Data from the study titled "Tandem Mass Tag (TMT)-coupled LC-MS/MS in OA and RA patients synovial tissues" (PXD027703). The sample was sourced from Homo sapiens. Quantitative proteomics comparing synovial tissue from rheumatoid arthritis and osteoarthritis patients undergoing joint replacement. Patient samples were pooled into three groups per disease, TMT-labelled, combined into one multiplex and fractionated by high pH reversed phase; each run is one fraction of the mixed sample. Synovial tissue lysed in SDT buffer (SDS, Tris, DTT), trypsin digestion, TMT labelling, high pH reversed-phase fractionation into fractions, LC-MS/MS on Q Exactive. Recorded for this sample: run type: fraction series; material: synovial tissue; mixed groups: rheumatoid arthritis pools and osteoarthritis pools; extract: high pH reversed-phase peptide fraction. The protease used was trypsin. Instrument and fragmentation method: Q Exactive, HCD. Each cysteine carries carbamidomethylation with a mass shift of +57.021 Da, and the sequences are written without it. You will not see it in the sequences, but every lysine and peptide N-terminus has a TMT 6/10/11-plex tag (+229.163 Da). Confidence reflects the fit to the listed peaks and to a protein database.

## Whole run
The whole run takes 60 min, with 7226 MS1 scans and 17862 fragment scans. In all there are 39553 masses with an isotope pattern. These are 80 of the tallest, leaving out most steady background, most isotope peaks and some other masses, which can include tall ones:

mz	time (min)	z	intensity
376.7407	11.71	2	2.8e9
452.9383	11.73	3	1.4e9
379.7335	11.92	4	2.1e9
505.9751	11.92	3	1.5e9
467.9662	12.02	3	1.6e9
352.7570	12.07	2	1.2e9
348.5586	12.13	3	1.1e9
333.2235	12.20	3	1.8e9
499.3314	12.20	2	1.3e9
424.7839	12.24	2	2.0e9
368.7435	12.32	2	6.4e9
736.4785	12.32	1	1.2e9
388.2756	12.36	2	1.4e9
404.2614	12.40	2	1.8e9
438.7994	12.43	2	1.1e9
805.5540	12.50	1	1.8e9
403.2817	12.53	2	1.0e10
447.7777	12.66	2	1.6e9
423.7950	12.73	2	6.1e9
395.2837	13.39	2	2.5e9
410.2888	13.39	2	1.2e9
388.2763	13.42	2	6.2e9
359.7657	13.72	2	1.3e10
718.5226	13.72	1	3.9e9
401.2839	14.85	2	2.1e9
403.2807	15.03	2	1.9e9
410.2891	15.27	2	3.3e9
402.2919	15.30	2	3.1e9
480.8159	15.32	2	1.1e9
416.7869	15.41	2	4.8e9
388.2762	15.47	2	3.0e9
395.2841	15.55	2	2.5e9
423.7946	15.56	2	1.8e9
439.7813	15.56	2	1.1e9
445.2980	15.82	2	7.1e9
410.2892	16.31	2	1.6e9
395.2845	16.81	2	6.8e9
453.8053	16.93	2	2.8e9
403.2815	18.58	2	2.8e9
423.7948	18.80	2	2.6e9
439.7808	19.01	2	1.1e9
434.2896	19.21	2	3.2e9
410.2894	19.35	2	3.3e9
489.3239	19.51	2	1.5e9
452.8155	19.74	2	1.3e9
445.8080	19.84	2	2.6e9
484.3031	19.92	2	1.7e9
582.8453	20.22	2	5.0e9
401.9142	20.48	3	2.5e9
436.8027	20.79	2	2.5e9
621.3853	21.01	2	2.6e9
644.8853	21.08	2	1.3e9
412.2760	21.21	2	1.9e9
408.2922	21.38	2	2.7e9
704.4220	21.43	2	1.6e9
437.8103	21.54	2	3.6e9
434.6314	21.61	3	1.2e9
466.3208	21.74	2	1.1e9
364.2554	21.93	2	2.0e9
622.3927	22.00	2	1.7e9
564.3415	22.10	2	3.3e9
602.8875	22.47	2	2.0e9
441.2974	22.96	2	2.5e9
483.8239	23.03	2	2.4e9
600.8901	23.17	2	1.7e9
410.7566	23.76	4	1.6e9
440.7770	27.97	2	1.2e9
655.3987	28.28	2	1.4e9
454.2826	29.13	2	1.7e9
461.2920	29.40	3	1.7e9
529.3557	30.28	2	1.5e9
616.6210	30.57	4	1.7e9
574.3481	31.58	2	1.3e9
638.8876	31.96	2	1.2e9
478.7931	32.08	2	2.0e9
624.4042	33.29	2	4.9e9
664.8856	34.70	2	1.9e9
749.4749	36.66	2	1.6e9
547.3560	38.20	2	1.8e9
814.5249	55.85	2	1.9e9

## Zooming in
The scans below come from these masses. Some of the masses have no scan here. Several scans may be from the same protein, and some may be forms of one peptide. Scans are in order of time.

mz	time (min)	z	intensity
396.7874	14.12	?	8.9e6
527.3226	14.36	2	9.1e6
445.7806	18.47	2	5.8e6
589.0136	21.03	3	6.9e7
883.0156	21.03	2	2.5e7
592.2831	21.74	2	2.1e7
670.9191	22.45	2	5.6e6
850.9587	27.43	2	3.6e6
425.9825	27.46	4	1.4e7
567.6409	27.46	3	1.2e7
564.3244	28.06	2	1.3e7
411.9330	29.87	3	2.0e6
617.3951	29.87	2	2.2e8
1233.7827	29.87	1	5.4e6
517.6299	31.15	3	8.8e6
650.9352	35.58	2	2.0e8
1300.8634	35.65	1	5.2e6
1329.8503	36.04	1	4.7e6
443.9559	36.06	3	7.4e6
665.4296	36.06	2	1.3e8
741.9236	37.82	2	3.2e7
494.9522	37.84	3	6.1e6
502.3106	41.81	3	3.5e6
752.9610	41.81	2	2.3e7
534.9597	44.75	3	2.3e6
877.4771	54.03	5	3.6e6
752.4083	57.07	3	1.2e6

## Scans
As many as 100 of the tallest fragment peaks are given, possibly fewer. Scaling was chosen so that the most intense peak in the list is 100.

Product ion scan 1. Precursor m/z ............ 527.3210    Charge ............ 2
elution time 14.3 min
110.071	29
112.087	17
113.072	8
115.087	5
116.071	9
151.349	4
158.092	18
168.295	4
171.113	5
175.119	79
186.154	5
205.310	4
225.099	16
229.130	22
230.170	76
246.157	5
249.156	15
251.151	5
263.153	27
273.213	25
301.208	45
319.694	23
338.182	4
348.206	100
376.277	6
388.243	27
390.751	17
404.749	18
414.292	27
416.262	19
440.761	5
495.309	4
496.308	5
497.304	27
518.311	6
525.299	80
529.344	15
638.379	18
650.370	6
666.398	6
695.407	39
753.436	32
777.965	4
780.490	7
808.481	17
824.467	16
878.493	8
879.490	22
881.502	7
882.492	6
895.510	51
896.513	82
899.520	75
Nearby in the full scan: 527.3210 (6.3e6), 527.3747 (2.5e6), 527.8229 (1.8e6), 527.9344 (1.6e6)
Top candidate: ASHLGLAR (almost certain, 99%)
Ion assignments: 110.071 imm. H, 112.087 imm. R-NH3, 158.092 y1-NH3, 171.113 internal LG, 175.119 y1, 225.099 internal SH, 229.130 y2-NH3, 230.170 tag ion, 246.157 y2, 251.151 internal HL, 273.213 a1, 301.208 b1, 319.694 b4^2, 338.182 internal SHL, 348.206 b5^2, 388.243 b2, 404.749 b6^2, 416.262 y4, 497.304 a3, 518.311 precursor-H2O^2, 525.299 b3, 529.344 y5, 638.379 b4, 666.398 y6, 695.407 b5, 753.436 y7, 780.490 a6, 808.481 b6

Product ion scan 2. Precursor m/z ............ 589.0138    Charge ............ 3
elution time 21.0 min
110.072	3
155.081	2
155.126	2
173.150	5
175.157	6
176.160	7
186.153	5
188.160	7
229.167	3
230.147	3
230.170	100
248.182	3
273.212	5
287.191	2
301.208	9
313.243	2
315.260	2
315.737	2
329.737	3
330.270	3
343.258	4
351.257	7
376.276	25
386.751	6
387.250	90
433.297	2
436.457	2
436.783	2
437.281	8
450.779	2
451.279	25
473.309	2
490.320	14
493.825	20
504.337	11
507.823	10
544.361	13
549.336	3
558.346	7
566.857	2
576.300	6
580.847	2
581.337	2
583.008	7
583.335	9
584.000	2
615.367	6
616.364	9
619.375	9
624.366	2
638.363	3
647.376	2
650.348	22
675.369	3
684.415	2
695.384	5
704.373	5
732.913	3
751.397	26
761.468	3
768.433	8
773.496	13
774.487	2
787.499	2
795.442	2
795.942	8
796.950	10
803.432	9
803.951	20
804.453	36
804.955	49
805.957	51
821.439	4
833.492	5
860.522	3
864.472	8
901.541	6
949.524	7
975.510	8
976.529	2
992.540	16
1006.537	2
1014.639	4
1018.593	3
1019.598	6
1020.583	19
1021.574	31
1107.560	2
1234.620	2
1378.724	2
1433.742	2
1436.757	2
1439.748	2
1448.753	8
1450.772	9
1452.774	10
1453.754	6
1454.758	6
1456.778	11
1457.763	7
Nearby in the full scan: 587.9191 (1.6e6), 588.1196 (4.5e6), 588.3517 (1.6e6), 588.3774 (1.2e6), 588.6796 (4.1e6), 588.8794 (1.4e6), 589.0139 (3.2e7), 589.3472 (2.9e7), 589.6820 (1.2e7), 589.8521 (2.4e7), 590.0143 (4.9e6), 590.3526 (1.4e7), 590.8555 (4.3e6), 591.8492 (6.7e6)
Top candidate: AKDQLTCNK (almost certain, 99%)
Ion assignments: 230.170 tag ion, 273.212 a1, 301.208 b1, 329.737 b2^2, 376.276 y1, 387.250 b3^2, 451.279 b4^2, 490.320 y2, 507.823 b5^2, 549.336 b6-H2O^2, 558.346 b6^2, 583.008 precursor-H2O^3, 583.335 precursor-NH3^3, 638.363 b7^2, 650.348 y3, 695.384 b8^2, 732.913 y8^2, 751.397 y4, 773.496 b3, 864.472 y5, 901.541 b4, 975.510 y6-NH3, 992.540 y6, 1014.639 b5, 1107.560 y7

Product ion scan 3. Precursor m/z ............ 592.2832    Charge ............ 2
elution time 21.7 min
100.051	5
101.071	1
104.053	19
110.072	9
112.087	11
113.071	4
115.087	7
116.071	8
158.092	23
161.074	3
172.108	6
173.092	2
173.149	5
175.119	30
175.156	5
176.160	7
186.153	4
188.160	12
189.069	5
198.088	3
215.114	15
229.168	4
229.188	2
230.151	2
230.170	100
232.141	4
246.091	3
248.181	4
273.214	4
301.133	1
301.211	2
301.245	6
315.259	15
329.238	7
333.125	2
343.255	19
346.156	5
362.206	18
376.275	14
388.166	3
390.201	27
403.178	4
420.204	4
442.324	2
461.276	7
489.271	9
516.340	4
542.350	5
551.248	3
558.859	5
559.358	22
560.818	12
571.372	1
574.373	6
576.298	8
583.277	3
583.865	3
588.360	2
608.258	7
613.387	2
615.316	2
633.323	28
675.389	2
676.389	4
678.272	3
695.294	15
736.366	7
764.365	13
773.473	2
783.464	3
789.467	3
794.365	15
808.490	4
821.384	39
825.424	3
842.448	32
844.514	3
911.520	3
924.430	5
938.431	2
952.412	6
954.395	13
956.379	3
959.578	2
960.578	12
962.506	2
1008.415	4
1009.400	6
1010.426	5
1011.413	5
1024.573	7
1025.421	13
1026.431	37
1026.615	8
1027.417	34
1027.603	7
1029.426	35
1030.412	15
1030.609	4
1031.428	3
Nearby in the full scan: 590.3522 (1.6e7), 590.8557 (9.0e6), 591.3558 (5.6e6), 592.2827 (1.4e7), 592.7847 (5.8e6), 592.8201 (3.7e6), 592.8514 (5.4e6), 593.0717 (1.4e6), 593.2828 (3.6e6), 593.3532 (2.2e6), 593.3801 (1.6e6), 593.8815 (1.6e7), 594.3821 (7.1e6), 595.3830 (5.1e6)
Top candidate: CVSGMGMGR (almost certain, 99%)
Ion assignments: 104.053 imm. M, 112.087 imm. R-NH3, 158.092 y1-NH3, 175.119 y1, 215.114 y2-NH3, 230.170 tag ion, 232.141 y2, 246.091 internal GMG, 333.125 internal SGMG, 346.156 y3-NH3, 362.206 a1, 390.201 b1, 403.178 y4-NH3, 420.204 y4, 461.276 a2, 489.271 b2, 551.248 y5, 576.298 b3, 583.277 precursor-H2O^2, 608.258 y6, 615.316 b4-H2O, 633.323 b4, 678.272 y7-NH3, 695.294 y7, 736.366 a5, 764.365 b5, 794.365 y8, 821.384 b6

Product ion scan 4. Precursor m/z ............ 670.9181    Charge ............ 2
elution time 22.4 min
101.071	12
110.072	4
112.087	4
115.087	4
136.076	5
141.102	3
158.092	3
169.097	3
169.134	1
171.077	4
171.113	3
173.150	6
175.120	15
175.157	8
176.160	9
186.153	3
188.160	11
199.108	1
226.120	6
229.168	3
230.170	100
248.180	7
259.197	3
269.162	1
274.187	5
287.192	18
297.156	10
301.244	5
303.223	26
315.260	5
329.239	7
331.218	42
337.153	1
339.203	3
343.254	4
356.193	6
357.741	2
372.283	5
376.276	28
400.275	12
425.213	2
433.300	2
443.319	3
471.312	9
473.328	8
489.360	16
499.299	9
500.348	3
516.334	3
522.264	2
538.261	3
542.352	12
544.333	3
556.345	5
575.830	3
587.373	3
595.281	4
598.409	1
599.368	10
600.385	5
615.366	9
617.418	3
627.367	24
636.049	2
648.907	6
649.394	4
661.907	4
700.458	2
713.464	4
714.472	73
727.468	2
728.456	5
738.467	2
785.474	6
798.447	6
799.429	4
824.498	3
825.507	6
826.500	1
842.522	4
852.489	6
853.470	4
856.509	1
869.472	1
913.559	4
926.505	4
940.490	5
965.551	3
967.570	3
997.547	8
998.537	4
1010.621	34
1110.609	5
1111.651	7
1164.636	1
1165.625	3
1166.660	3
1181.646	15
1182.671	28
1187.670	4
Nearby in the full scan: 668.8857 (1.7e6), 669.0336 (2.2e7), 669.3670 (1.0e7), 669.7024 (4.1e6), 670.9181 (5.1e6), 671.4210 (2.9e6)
Top candidate: TPAQPQLK (almost certain, 99%)
Ion assignments: 101.071 imm. Q, 230.170 tag ion, 297.156 internal PAQ, 303.223 a1, 331.218 b1, 339.203 internal PQL, 357.741 y4^2, 376.276 y1, 400.275 a2, 425.213 internal AQPQ, 471.312 a3, 489.360 y2, 522.264 internal PAQPQ, 599.368 a4, 617.418 y3, 627.367 b4, 714.472 y4, 825.507 y5-NH3, 913.559 y6, 1010.621 y7

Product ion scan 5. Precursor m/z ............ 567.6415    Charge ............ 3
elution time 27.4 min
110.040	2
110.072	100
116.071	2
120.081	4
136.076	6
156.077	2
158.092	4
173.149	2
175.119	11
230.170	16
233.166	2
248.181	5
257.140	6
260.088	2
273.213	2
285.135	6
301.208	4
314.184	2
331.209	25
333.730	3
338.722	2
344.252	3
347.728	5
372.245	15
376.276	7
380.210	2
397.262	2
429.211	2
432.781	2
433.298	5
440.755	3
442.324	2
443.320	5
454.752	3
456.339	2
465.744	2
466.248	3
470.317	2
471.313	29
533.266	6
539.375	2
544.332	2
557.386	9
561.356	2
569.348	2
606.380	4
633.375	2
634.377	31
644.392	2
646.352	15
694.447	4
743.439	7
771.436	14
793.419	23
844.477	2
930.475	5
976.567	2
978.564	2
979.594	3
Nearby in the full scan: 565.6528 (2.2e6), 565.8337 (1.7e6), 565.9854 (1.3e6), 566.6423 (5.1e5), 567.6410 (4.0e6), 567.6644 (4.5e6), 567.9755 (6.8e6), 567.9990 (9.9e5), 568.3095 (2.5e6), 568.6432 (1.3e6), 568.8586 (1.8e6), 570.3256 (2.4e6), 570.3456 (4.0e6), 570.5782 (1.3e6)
Top candidate: AAVYHHFISDGVR (almost certain, 99%)
Ion assignments: 110.072 imm. H, 120.081 imm. F, 136.076 imm. Y, 158.092 y1-NH3, 175.119 y1, 230.170 tag ion, 257.140 internal HF-CO, 260.088 internal SDG, 273.213 a1, 285.135 internal HF, 301.208 b1, 314.184 y3-NH3, 331.209 y3, 344.252 a2, 372.245 b2, 429.211 y4-NH3, 443.320 a3, 454.752 b6^2, 465.744 y8^2, 466.248 y8^2 M+1, 471.313 b3, 533.266 y5, 606.380 a4, 634.377 b4, 646.352 y6, 743.439 a5, 771.436 b5, 793.419 y7, 930.475 y8

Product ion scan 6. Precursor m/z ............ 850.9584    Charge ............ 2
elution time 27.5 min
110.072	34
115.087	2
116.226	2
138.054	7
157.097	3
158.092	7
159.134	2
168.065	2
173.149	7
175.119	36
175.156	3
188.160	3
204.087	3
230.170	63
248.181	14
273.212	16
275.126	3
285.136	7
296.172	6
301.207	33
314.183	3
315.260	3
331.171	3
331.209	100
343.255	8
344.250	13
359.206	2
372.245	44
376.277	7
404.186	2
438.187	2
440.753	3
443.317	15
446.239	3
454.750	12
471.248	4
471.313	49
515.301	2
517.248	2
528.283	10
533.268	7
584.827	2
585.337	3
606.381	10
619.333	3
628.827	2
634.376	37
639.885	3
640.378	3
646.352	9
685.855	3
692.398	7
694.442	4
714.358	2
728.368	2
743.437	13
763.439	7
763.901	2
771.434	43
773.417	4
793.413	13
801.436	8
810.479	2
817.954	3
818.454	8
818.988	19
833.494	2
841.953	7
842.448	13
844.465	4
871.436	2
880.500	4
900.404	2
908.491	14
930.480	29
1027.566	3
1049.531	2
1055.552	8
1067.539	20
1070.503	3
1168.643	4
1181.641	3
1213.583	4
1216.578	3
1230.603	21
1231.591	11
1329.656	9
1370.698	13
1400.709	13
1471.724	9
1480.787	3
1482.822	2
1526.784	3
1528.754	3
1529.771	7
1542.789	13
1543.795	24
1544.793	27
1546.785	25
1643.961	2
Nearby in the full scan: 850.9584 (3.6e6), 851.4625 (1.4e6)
Same neutral mass as scan 5, in a different charge state and at about the same time. Recurring here: that scan's b5, b6^2, y1, y3, y5, y6, y7 and y8.
Top candidate: AAVYHHFISDGVR (almost certain, 99%)
Ion assignments: 110.072 imm. H, 157.097 internal GV, 158.092 y1-NH3, 175.119 y1, 230.170 tag ion, 273.212 a1, 275.126 internal HH, 285.136 internal HF, 301.207 b1, 314.183 y3-NH3, 331.209 y3, 344.250 a2, 372.245 b2, 438.187 internal YHH, 443.317 a3, 446.239 y4, 454.750 b6^2, 471.313 b3, 528.283 b7^2, 533.268 y5, 584.827 b8^2, 606.381 a4, 619.333 b9-H2O^2, 634.376 b4, 646.352 y6, 685.855 b10^2, 743.437 a5, 763.901 b12^2, 771.434 b5, 793.413 y7, 841.953 precursor-H2O^2, 842.448 precursor-NH3^2, 880.500 a6, 908.491 b6, 930.480 y8, 1027.566 a7, 1049.531 y9-H2O, 1055.552 b7, 1067.539 y9, 1168.643 b8, 1213.583 y10-NH3, 1230.603 y10, 1370.698 b10, 1400.709 y12, 1526.784 b12

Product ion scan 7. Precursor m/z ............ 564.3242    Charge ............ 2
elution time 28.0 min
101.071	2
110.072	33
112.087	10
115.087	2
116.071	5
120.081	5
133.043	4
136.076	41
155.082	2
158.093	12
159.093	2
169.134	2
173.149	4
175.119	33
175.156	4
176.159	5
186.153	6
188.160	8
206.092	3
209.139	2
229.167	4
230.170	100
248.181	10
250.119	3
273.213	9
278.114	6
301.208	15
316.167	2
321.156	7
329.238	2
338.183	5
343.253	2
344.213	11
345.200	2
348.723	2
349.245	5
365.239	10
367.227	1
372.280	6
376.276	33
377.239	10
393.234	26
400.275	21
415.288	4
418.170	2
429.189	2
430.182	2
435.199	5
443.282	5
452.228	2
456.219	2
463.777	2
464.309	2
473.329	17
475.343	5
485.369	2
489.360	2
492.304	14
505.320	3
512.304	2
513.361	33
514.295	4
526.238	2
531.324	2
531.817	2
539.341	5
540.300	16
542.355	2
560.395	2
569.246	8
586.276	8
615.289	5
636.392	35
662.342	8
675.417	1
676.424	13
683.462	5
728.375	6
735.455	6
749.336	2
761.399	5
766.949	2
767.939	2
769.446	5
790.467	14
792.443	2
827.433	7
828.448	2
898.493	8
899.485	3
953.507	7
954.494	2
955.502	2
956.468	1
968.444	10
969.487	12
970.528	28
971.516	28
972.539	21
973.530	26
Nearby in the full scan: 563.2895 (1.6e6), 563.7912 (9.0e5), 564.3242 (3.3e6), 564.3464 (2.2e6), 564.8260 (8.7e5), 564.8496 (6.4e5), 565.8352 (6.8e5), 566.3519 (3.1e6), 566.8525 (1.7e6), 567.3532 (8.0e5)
Top candidate: AVLYNYR (almost certain, 99%)
Ion assignments: 112.087 imm. R-NH3, 136.076 imm. Y, 158.093 y1-NH3, 175.119 y1, 230.170 tag ion, 273.213 a1, 301.208 b1, 321.156 y2-NH3, 338.183 y2, 372.280 a2, 400.275 b2, 435.199 y3-NH3, 452.228 y3, 485.369 a3, 513.361 b3, 615.289 y4, 676.424 b4, 728.375 y5, 790.467 b5

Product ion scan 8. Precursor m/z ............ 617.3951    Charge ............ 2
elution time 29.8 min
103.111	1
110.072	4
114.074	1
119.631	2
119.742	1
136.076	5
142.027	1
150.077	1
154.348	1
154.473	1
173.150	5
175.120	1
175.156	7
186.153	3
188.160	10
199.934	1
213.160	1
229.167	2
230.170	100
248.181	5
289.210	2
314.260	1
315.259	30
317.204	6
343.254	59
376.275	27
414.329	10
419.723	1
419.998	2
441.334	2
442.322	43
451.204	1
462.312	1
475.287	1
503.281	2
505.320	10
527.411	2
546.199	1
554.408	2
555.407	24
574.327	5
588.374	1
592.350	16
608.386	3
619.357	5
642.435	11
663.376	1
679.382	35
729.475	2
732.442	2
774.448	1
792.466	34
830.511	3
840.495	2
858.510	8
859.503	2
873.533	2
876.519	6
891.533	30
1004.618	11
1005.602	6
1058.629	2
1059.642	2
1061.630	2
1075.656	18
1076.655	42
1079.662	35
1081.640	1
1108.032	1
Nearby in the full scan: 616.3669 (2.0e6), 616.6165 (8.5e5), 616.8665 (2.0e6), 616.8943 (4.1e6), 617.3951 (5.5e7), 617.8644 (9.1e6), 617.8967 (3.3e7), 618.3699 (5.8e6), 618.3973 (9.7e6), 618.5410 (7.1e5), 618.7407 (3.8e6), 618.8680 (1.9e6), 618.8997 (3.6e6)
Top candidate: LVLSSEK (almost certain, 99%)
Ion assignments: 213.160 internal VL, 230.170 tag ion, 315.259 a1, 343.254 b1, 376.275 y1, 414.329 a2, 442.322 b2, 505.320 y2, 527.411 a3, 555.407 b3, 592.350 y3, 608.386 precursor-H2O^2, 642.435 b4, 679.382 y4, 729.475 b5, 774.448 y5-H2O, 792.466 y5, 840.495 b6-H2O, 858.510 b6, 891.533 y6

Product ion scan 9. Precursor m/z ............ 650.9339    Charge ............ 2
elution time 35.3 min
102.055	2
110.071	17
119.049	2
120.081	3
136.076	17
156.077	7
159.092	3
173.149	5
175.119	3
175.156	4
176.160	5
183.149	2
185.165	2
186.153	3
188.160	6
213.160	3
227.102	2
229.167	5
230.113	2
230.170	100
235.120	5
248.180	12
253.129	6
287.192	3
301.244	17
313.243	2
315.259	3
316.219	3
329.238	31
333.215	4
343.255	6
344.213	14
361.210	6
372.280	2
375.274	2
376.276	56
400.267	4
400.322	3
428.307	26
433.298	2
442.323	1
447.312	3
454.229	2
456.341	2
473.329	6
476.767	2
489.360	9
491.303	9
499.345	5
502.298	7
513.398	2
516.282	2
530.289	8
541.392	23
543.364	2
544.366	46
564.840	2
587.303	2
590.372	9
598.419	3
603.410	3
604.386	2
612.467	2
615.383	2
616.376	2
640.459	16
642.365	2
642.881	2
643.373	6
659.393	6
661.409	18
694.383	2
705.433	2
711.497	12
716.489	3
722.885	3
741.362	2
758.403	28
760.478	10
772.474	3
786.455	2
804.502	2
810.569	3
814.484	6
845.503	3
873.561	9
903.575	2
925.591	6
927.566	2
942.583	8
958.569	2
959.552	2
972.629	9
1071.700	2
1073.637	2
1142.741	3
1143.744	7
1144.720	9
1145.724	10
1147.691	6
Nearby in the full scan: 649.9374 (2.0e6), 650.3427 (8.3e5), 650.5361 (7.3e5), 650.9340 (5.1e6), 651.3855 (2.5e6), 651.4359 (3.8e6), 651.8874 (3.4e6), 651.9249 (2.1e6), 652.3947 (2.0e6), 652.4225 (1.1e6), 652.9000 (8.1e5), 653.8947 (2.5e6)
Top candidate: VVLVAVDK (almost certain, 99%)
Ion assignments: 230.170 tag ion, 301.244 a1, 329.238 b1, 376.276 y1, 428.307 b2, 491.303 y2, 513.398 a3, 541.392 b3, 590.372 y3, 612.467 a4, 640.459 b4, 661.409 y4, 711.497 b5, 760.478 y5, 810.569 b6, 873.561 y6, 925.591 b7, 972.629 y7
Probably mixed in: GLVVTDLK [z=2] - 489.360 y2, 499.345 b3, 604.386 y3, 705.433 y4, 804.502 y5, 814.484 b6, 903.575 y6, 927.566 b7

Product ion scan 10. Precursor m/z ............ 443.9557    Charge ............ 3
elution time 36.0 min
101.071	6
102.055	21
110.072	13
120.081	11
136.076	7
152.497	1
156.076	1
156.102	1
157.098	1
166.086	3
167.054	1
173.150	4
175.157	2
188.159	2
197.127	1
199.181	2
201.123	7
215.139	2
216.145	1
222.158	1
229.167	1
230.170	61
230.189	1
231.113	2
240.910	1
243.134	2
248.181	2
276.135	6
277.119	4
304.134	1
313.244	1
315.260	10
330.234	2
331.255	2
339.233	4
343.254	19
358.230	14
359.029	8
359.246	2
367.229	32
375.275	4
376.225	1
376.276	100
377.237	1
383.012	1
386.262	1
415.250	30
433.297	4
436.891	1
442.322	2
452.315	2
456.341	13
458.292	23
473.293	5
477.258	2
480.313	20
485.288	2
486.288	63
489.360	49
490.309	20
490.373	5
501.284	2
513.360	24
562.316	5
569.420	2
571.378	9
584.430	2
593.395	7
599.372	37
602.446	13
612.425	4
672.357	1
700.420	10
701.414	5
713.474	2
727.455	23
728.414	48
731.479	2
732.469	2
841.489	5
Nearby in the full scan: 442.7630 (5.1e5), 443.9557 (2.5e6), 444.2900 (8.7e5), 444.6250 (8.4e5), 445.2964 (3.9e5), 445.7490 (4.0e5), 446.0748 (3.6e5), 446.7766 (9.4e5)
Top candidate: QGALELIK (almost certain, 99%)
Ion assignments: 101.071 imm. Q, 102.055 imm. E, 215.139 internal LE-CO, 230.170 tag ion, 243.134 internal LE, 330.234 a1, 358.230 b1, 359.246 y1-NH3, 376.276 y1, 415.250 b2, 458.292 a3, 486.288 b3, 489.360 y2, 571.378 a4, 584.430 y3-H2O, 599.372 b4, 602.446 y3, 700.420 a5, 713.474 y4-H2O, 728.414 b5

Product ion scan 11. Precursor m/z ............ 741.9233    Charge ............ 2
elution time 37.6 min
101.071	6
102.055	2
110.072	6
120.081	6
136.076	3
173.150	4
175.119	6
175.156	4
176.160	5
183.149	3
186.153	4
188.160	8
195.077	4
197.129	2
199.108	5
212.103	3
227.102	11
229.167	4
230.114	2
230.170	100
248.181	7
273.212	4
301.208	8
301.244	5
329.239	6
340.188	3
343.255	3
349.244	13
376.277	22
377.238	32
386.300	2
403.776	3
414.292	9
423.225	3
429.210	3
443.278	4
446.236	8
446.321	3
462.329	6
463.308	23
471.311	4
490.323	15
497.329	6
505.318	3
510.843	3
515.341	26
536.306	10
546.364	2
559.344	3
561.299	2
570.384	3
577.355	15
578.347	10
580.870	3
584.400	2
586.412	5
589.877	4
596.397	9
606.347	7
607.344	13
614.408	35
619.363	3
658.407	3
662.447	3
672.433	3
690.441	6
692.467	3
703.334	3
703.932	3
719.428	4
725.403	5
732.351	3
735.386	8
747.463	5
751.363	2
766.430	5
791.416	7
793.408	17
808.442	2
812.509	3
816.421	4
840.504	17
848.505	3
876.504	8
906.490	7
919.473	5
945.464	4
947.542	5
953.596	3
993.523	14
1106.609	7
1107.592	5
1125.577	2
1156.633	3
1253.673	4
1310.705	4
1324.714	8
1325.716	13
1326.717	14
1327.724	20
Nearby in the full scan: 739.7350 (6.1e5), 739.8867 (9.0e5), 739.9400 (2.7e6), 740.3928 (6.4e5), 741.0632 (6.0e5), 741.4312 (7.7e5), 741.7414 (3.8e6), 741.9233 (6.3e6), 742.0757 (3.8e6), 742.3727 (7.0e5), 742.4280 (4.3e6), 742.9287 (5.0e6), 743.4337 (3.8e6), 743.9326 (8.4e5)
Top candidate: FISLGEACK (almost certain, 99%)
Ion assignments: 102.055 imm. E, 120.081 imm. F, 230.170 tag ion, 349.244 a1, 376.277 y1, 377.238 b1, 462.329 a2, 490.323 b2, 536.306 y2, 559.344 b3-H2O, 577.355 b3, 607.344 y3, 662.447 a4, 672.433 b4-H2O, 690.441 b4, 747.463 b5, 793.408 y5, 848.505 a6, 876.504 b6, 906.490 y6, 947.542 b7, 993.523 y7, 1106.609 y8

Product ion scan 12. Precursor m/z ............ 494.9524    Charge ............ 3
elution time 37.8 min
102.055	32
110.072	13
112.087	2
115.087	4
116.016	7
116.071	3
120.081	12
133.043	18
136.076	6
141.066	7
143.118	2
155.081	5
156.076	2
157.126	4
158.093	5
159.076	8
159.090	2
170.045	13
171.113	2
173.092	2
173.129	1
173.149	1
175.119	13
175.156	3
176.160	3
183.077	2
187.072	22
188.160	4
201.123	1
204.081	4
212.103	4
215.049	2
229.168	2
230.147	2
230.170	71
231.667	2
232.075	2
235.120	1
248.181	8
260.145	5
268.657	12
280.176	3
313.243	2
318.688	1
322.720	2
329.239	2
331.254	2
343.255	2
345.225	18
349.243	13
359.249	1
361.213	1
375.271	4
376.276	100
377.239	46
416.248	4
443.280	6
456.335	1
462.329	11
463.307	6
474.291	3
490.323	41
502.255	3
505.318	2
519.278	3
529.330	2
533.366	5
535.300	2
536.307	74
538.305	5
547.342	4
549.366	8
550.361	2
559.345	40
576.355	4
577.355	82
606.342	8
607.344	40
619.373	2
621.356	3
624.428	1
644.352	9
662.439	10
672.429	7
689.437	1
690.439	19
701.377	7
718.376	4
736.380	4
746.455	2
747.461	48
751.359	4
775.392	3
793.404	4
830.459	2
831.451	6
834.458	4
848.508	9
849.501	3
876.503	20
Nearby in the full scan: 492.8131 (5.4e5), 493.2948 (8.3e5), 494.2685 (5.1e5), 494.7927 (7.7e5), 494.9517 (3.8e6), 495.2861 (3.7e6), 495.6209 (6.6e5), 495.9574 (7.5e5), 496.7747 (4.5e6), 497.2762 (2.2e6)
Same neutral mass as scan 11, in a different charge state and at about the same time. The peaks in common include scan 11's b3, b4, b5, b6, y1, y2, y3 and y5.
Top candidate: FISLGEACK (almost certain, 99%)
Ion assignments: 102.055 imm. E, 120.081 imm. F, 133.043 imm. C(cam), 143.118 internal LG-CO, 159.076 internal GE-CO, 171.113 internal LG, 173.129 internal IS-CO, 187.072 internal GE, 201.123 internal IS, 204.081 internal AC-CO, 230.170 tag ion, 232.075 internal AC, 260.145 y2-NH3^2, 268.657 y2^2, 349.243 a1, 359.249 y1-NH3, 376.276 y1, 377.239 b1, 462.329 a2, 490.323 b2, 519.278 y2-NH3, 536.307 y2, 549.366 a3, 559.345 b3-H2O, 577.355 b3, 607.344 y3, 672.429 b4-H2O, 690.439 b4, 718.376 y4-H2O, 736.380 y4, 747.461 b5, 775.392 y5-H2O, 793.404 y5, 848.508 a6, 876.503 b6

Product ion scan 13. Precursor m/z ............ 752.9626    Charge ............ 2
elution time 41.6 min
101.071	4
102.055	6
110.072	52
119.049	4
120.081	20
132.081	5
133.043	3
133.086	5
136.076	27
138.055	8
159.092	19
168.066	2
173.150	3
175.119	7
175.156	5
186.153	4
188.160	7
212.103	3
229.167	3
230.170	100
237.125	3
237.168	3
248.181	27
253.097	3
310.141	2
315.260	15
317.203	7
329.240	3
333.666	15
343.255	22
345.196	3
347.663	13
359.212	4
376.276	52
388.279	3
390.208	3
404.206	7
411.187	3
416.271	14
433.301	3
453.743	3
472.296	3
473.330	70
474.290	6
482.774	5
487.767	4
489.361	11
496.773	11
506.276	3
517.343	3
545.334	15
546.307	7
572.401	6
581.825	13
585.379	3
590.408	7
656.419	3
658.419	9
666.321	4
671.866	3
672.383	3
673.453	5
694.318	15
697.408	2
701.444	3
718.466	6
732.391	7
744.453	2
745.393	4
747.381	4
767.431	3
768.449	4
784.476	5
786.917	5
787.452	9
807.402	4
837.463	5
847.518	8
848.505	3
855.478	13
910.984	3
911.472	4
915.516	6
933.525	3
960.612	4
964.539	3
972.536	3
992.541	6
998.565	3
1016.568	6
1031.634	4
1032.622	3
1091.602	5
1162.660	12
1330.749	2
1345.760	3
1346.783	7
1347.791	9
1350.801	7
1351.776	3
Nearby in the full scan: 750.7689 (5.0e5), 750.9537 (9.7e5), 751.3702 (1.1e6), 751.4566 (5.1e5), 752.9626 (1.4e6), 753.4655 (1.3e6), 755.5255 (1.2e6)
Top candidate: IMAIEQTIK (almost certain, 99%)
Ion assignments: 101.071 imm. Q, 102.055 imm. E, 230.170 tag ion, 315.260 a1, 343.255 b1, 376.276 y1, 474.290 b2, 489.361 y2, 517.343 a3, 545.334 b3, 572.401 y3-H2O, 590.408 y3, 658.419 b4, 701.444 y4-NH3, 718.466 y4, 744.453 precursor-NH3^2, 787.452 b5, 847.518 y5, 915.516 b6, 998.565 b7-H2O, 1016.568 b7, 1031.634 y7, 1162.660 y8

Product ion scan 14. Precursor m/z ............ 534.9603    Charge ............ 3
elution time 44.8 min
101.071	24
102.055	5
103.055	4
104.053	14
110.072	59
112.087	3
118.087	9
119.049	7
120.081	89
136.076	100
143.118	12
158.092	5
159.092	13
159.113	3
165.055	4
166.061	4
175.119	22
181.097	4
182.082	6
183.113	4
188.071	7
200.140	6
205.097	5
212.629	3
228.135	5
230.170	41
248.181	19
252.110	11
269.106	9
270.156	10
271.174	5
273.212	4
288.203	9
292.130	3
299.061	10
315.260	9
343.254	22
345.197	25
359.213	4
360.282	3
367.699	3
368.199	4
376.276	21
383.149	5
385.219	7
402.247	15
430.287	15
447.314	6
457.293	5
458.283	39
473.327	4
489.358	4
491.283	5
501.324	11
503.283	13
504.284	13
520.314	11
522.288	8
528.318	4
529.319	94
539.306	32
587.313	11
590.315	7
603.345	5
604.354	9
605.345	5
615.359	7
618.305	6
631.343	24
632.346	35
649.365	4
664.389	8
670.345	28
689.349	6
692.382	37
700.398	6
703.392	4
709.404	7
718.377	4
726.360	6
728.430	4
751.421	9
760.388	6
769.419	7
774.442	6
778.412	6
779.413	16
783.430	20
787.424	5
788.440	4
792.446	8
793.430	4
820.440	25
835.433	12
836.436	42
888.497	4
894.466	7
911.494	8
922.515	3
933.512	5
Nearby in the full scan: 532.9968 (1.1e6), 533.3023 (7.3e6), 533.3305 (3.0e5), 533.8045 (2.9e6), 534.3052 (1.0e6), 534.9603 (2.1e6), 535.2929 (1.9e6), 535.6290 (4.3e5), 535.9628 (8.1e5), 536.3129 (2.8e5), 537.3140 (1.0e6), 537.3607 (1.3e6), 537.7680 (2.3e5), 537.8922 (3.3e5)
Top candidate: DIAYQLMHNIR (almost certain, 99%)
Ion assignments: 101.071 imm. Q, 104.053 imm. M, 110.072 imm. H, 112.087 imm. R-NH3, 136.076 imm. Y, 158.092 y1-NH3, 175.119 y1, 200.140 internal NI-CO, 228.135 internal NI, 230.170 tag ion, 252.110 internal HN, 269.106 internal MH, 270.156 y4^2, 271.174 y2-NH3, 288.203 y2, 292.130 internal YQ, 345.197 b1, 383.149 internal MHN, 385.219 y3-NH3, 402.247 y3, 430.287 a2, 458.283 b2, 501.324 a3, 529.319 b3, 539.306 y4, 664.389 a4, 670.345 y5, 692.382 b4, 783.430 y6, 792.446 a5, 820.440 b5, 894.466 y7-NH3, 911.494 y7

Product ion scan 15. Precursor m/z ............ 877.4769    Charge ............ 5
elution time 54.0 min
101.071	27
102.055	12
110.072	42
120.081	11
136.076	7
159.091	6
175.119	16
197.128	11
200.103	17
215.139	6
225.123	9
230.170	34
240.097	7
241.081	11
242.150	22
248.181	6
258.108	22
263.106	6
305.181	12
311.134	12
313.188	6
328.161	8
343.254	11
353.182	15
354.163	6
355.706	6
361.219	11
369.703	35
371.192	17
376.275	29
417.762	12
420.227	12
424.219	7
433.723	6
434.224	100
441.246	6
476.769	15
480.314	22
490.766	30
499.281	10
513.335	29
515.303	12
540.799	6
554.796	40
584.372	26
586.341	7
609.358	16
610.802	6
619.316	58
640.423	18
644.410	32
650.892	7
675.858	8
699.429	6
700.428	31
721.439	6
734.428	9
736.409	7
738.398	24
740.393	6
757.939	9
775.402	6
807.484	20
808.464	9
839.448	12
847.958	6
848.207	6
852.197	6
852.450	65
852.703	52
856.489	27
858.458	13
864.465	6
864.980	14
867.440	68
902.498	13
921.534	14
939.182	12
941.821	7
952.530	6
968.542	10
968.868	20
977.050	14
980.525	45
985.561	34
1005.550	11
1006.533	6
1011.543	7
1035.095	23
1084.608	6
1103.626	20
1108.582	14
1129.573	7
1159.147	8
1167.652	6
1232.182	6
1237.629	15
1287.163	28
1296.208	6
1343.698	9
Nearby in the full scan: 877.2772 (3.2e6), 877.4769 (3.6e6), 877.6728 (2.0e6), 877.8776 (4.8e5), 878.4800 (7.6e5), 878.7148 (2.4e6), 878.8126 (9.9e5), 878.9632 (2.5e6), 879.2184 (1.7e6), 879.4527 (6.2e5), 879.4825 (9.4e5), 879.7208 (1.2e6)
Top candidate: unidentified

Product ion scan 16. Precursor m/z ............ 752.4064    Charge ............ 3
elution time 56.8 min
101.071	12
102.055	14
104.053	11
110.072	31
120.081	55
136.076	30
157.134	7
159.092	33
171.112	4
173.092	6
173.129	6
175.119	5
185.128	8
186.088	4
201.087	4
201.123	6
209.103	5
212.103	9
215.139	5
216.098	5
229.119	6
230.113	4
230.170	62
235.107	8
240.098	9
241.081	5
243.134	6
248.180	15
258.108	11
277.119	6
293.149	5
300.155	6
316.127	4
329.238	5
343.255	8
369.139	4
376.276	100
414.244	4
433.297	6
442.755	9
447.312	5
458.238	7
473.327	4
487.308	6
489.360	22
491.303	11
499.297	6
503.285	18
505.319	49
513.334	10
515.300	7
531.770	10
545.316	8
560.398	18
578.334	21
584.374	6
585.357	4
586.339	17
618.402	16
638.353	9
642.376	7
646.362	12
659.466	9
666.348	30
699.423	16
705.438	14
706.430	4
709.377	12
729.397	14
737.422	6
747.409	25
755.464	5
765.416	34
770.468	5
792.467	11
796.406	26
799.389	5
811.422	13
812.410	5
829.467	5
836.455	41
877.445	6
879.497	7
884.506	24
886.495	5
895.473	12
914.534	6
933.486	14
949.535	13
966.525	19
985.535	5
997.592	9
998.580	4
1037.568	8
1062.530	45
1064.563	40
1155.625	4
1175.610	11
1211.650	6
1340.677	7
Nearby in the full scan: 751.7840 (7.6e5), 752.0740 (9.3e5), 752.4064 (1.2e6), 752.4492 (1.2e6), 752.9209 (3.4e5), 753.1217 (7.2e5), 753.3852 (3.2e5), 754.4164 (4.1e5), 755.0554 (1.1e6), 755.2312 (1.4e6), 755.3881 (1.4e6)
Top candidate: DSITTWEILAVSMSDK at M+1 (almost certain, 99%)
Ion assignments: 102.055 imm. E, 104.053 imm. M, 159.092 imm. W, 230.170 tag ion, 376.276 y1, 491.303 y2, 545.316 b3, 578.334 y3, 646.362 b4, 709.377 y4, 729.397 b5-H2O, 747.409 b5, 796.406 y5, 895.473 y6, 933.486 b6, 1062.530 b7, 1175.610 b8

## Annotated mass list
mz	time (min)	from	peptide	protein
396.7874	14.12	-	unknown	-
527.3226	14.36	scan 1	ASHLGLAR	C3
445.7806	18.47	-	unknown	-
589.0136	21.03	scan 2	AKDQLTCNK	C3
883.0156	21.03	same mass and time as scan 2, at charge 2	AKDQLTCNK	C3
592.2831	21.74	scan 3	CVSGMGMGR	FBN1
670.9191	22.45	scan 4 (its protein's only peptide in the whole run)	TPAQPQLK	ANGPTL7 (rests on one peptide)
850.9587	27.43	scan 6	AAVYHHFISDGVR	C3
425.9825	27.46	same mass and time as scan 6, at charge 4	AAVYHHFISDGVR	C3
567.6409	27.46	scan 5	AAVYHHFISDGVR	C3
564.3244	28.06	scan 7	AVLYNYR	C3
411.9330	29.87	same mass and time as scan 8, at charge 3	LVLSSEK	C3 (or a close relative)
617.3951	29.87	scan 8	LVLSSEK	C3 (or a close relative)
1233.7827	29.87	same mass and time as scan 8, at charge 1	LVLSSEK	C3 (or a close relative)
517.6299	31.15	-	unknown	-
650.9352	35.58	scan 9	VVLVAVDK	C3
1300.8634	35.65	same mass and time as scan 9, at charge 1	VVLVAVDK	C3
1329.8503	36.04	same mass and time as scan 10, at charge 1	QGALELIK	C3
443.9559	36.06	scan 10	QGALELIK	C3
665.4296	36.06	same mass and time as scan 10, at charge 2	QGALELIK	C3
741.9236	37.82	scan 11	FISLGEACK	C3
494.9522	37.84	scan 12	FISLGEACK	C3
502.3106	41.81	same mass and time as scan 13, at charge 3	IMAIEQTIK	C3
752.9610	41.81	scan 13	IMAIEQTIK	C3
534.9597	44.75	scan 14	DIAYQLMHNIR	ALPL
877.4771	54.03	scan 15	unknown	-
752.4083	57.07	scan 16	DSITTWEILAVSMSDK at M+1	C3

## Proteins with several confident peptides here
- Scans 1, 2, 5, 6, 7, 8, 9, 10, 11, 12, 13 and 16: 10 peptides of Complement C3 (C3, P01024). These scans cover residues 67-73, 593-600, 713-721, 741-748, 797-812, 849-855, 914-926, 1043-1050, 1352-1360 and 1562-1570 of its 1663 residues. 1 of the peptides could also come from a close relative.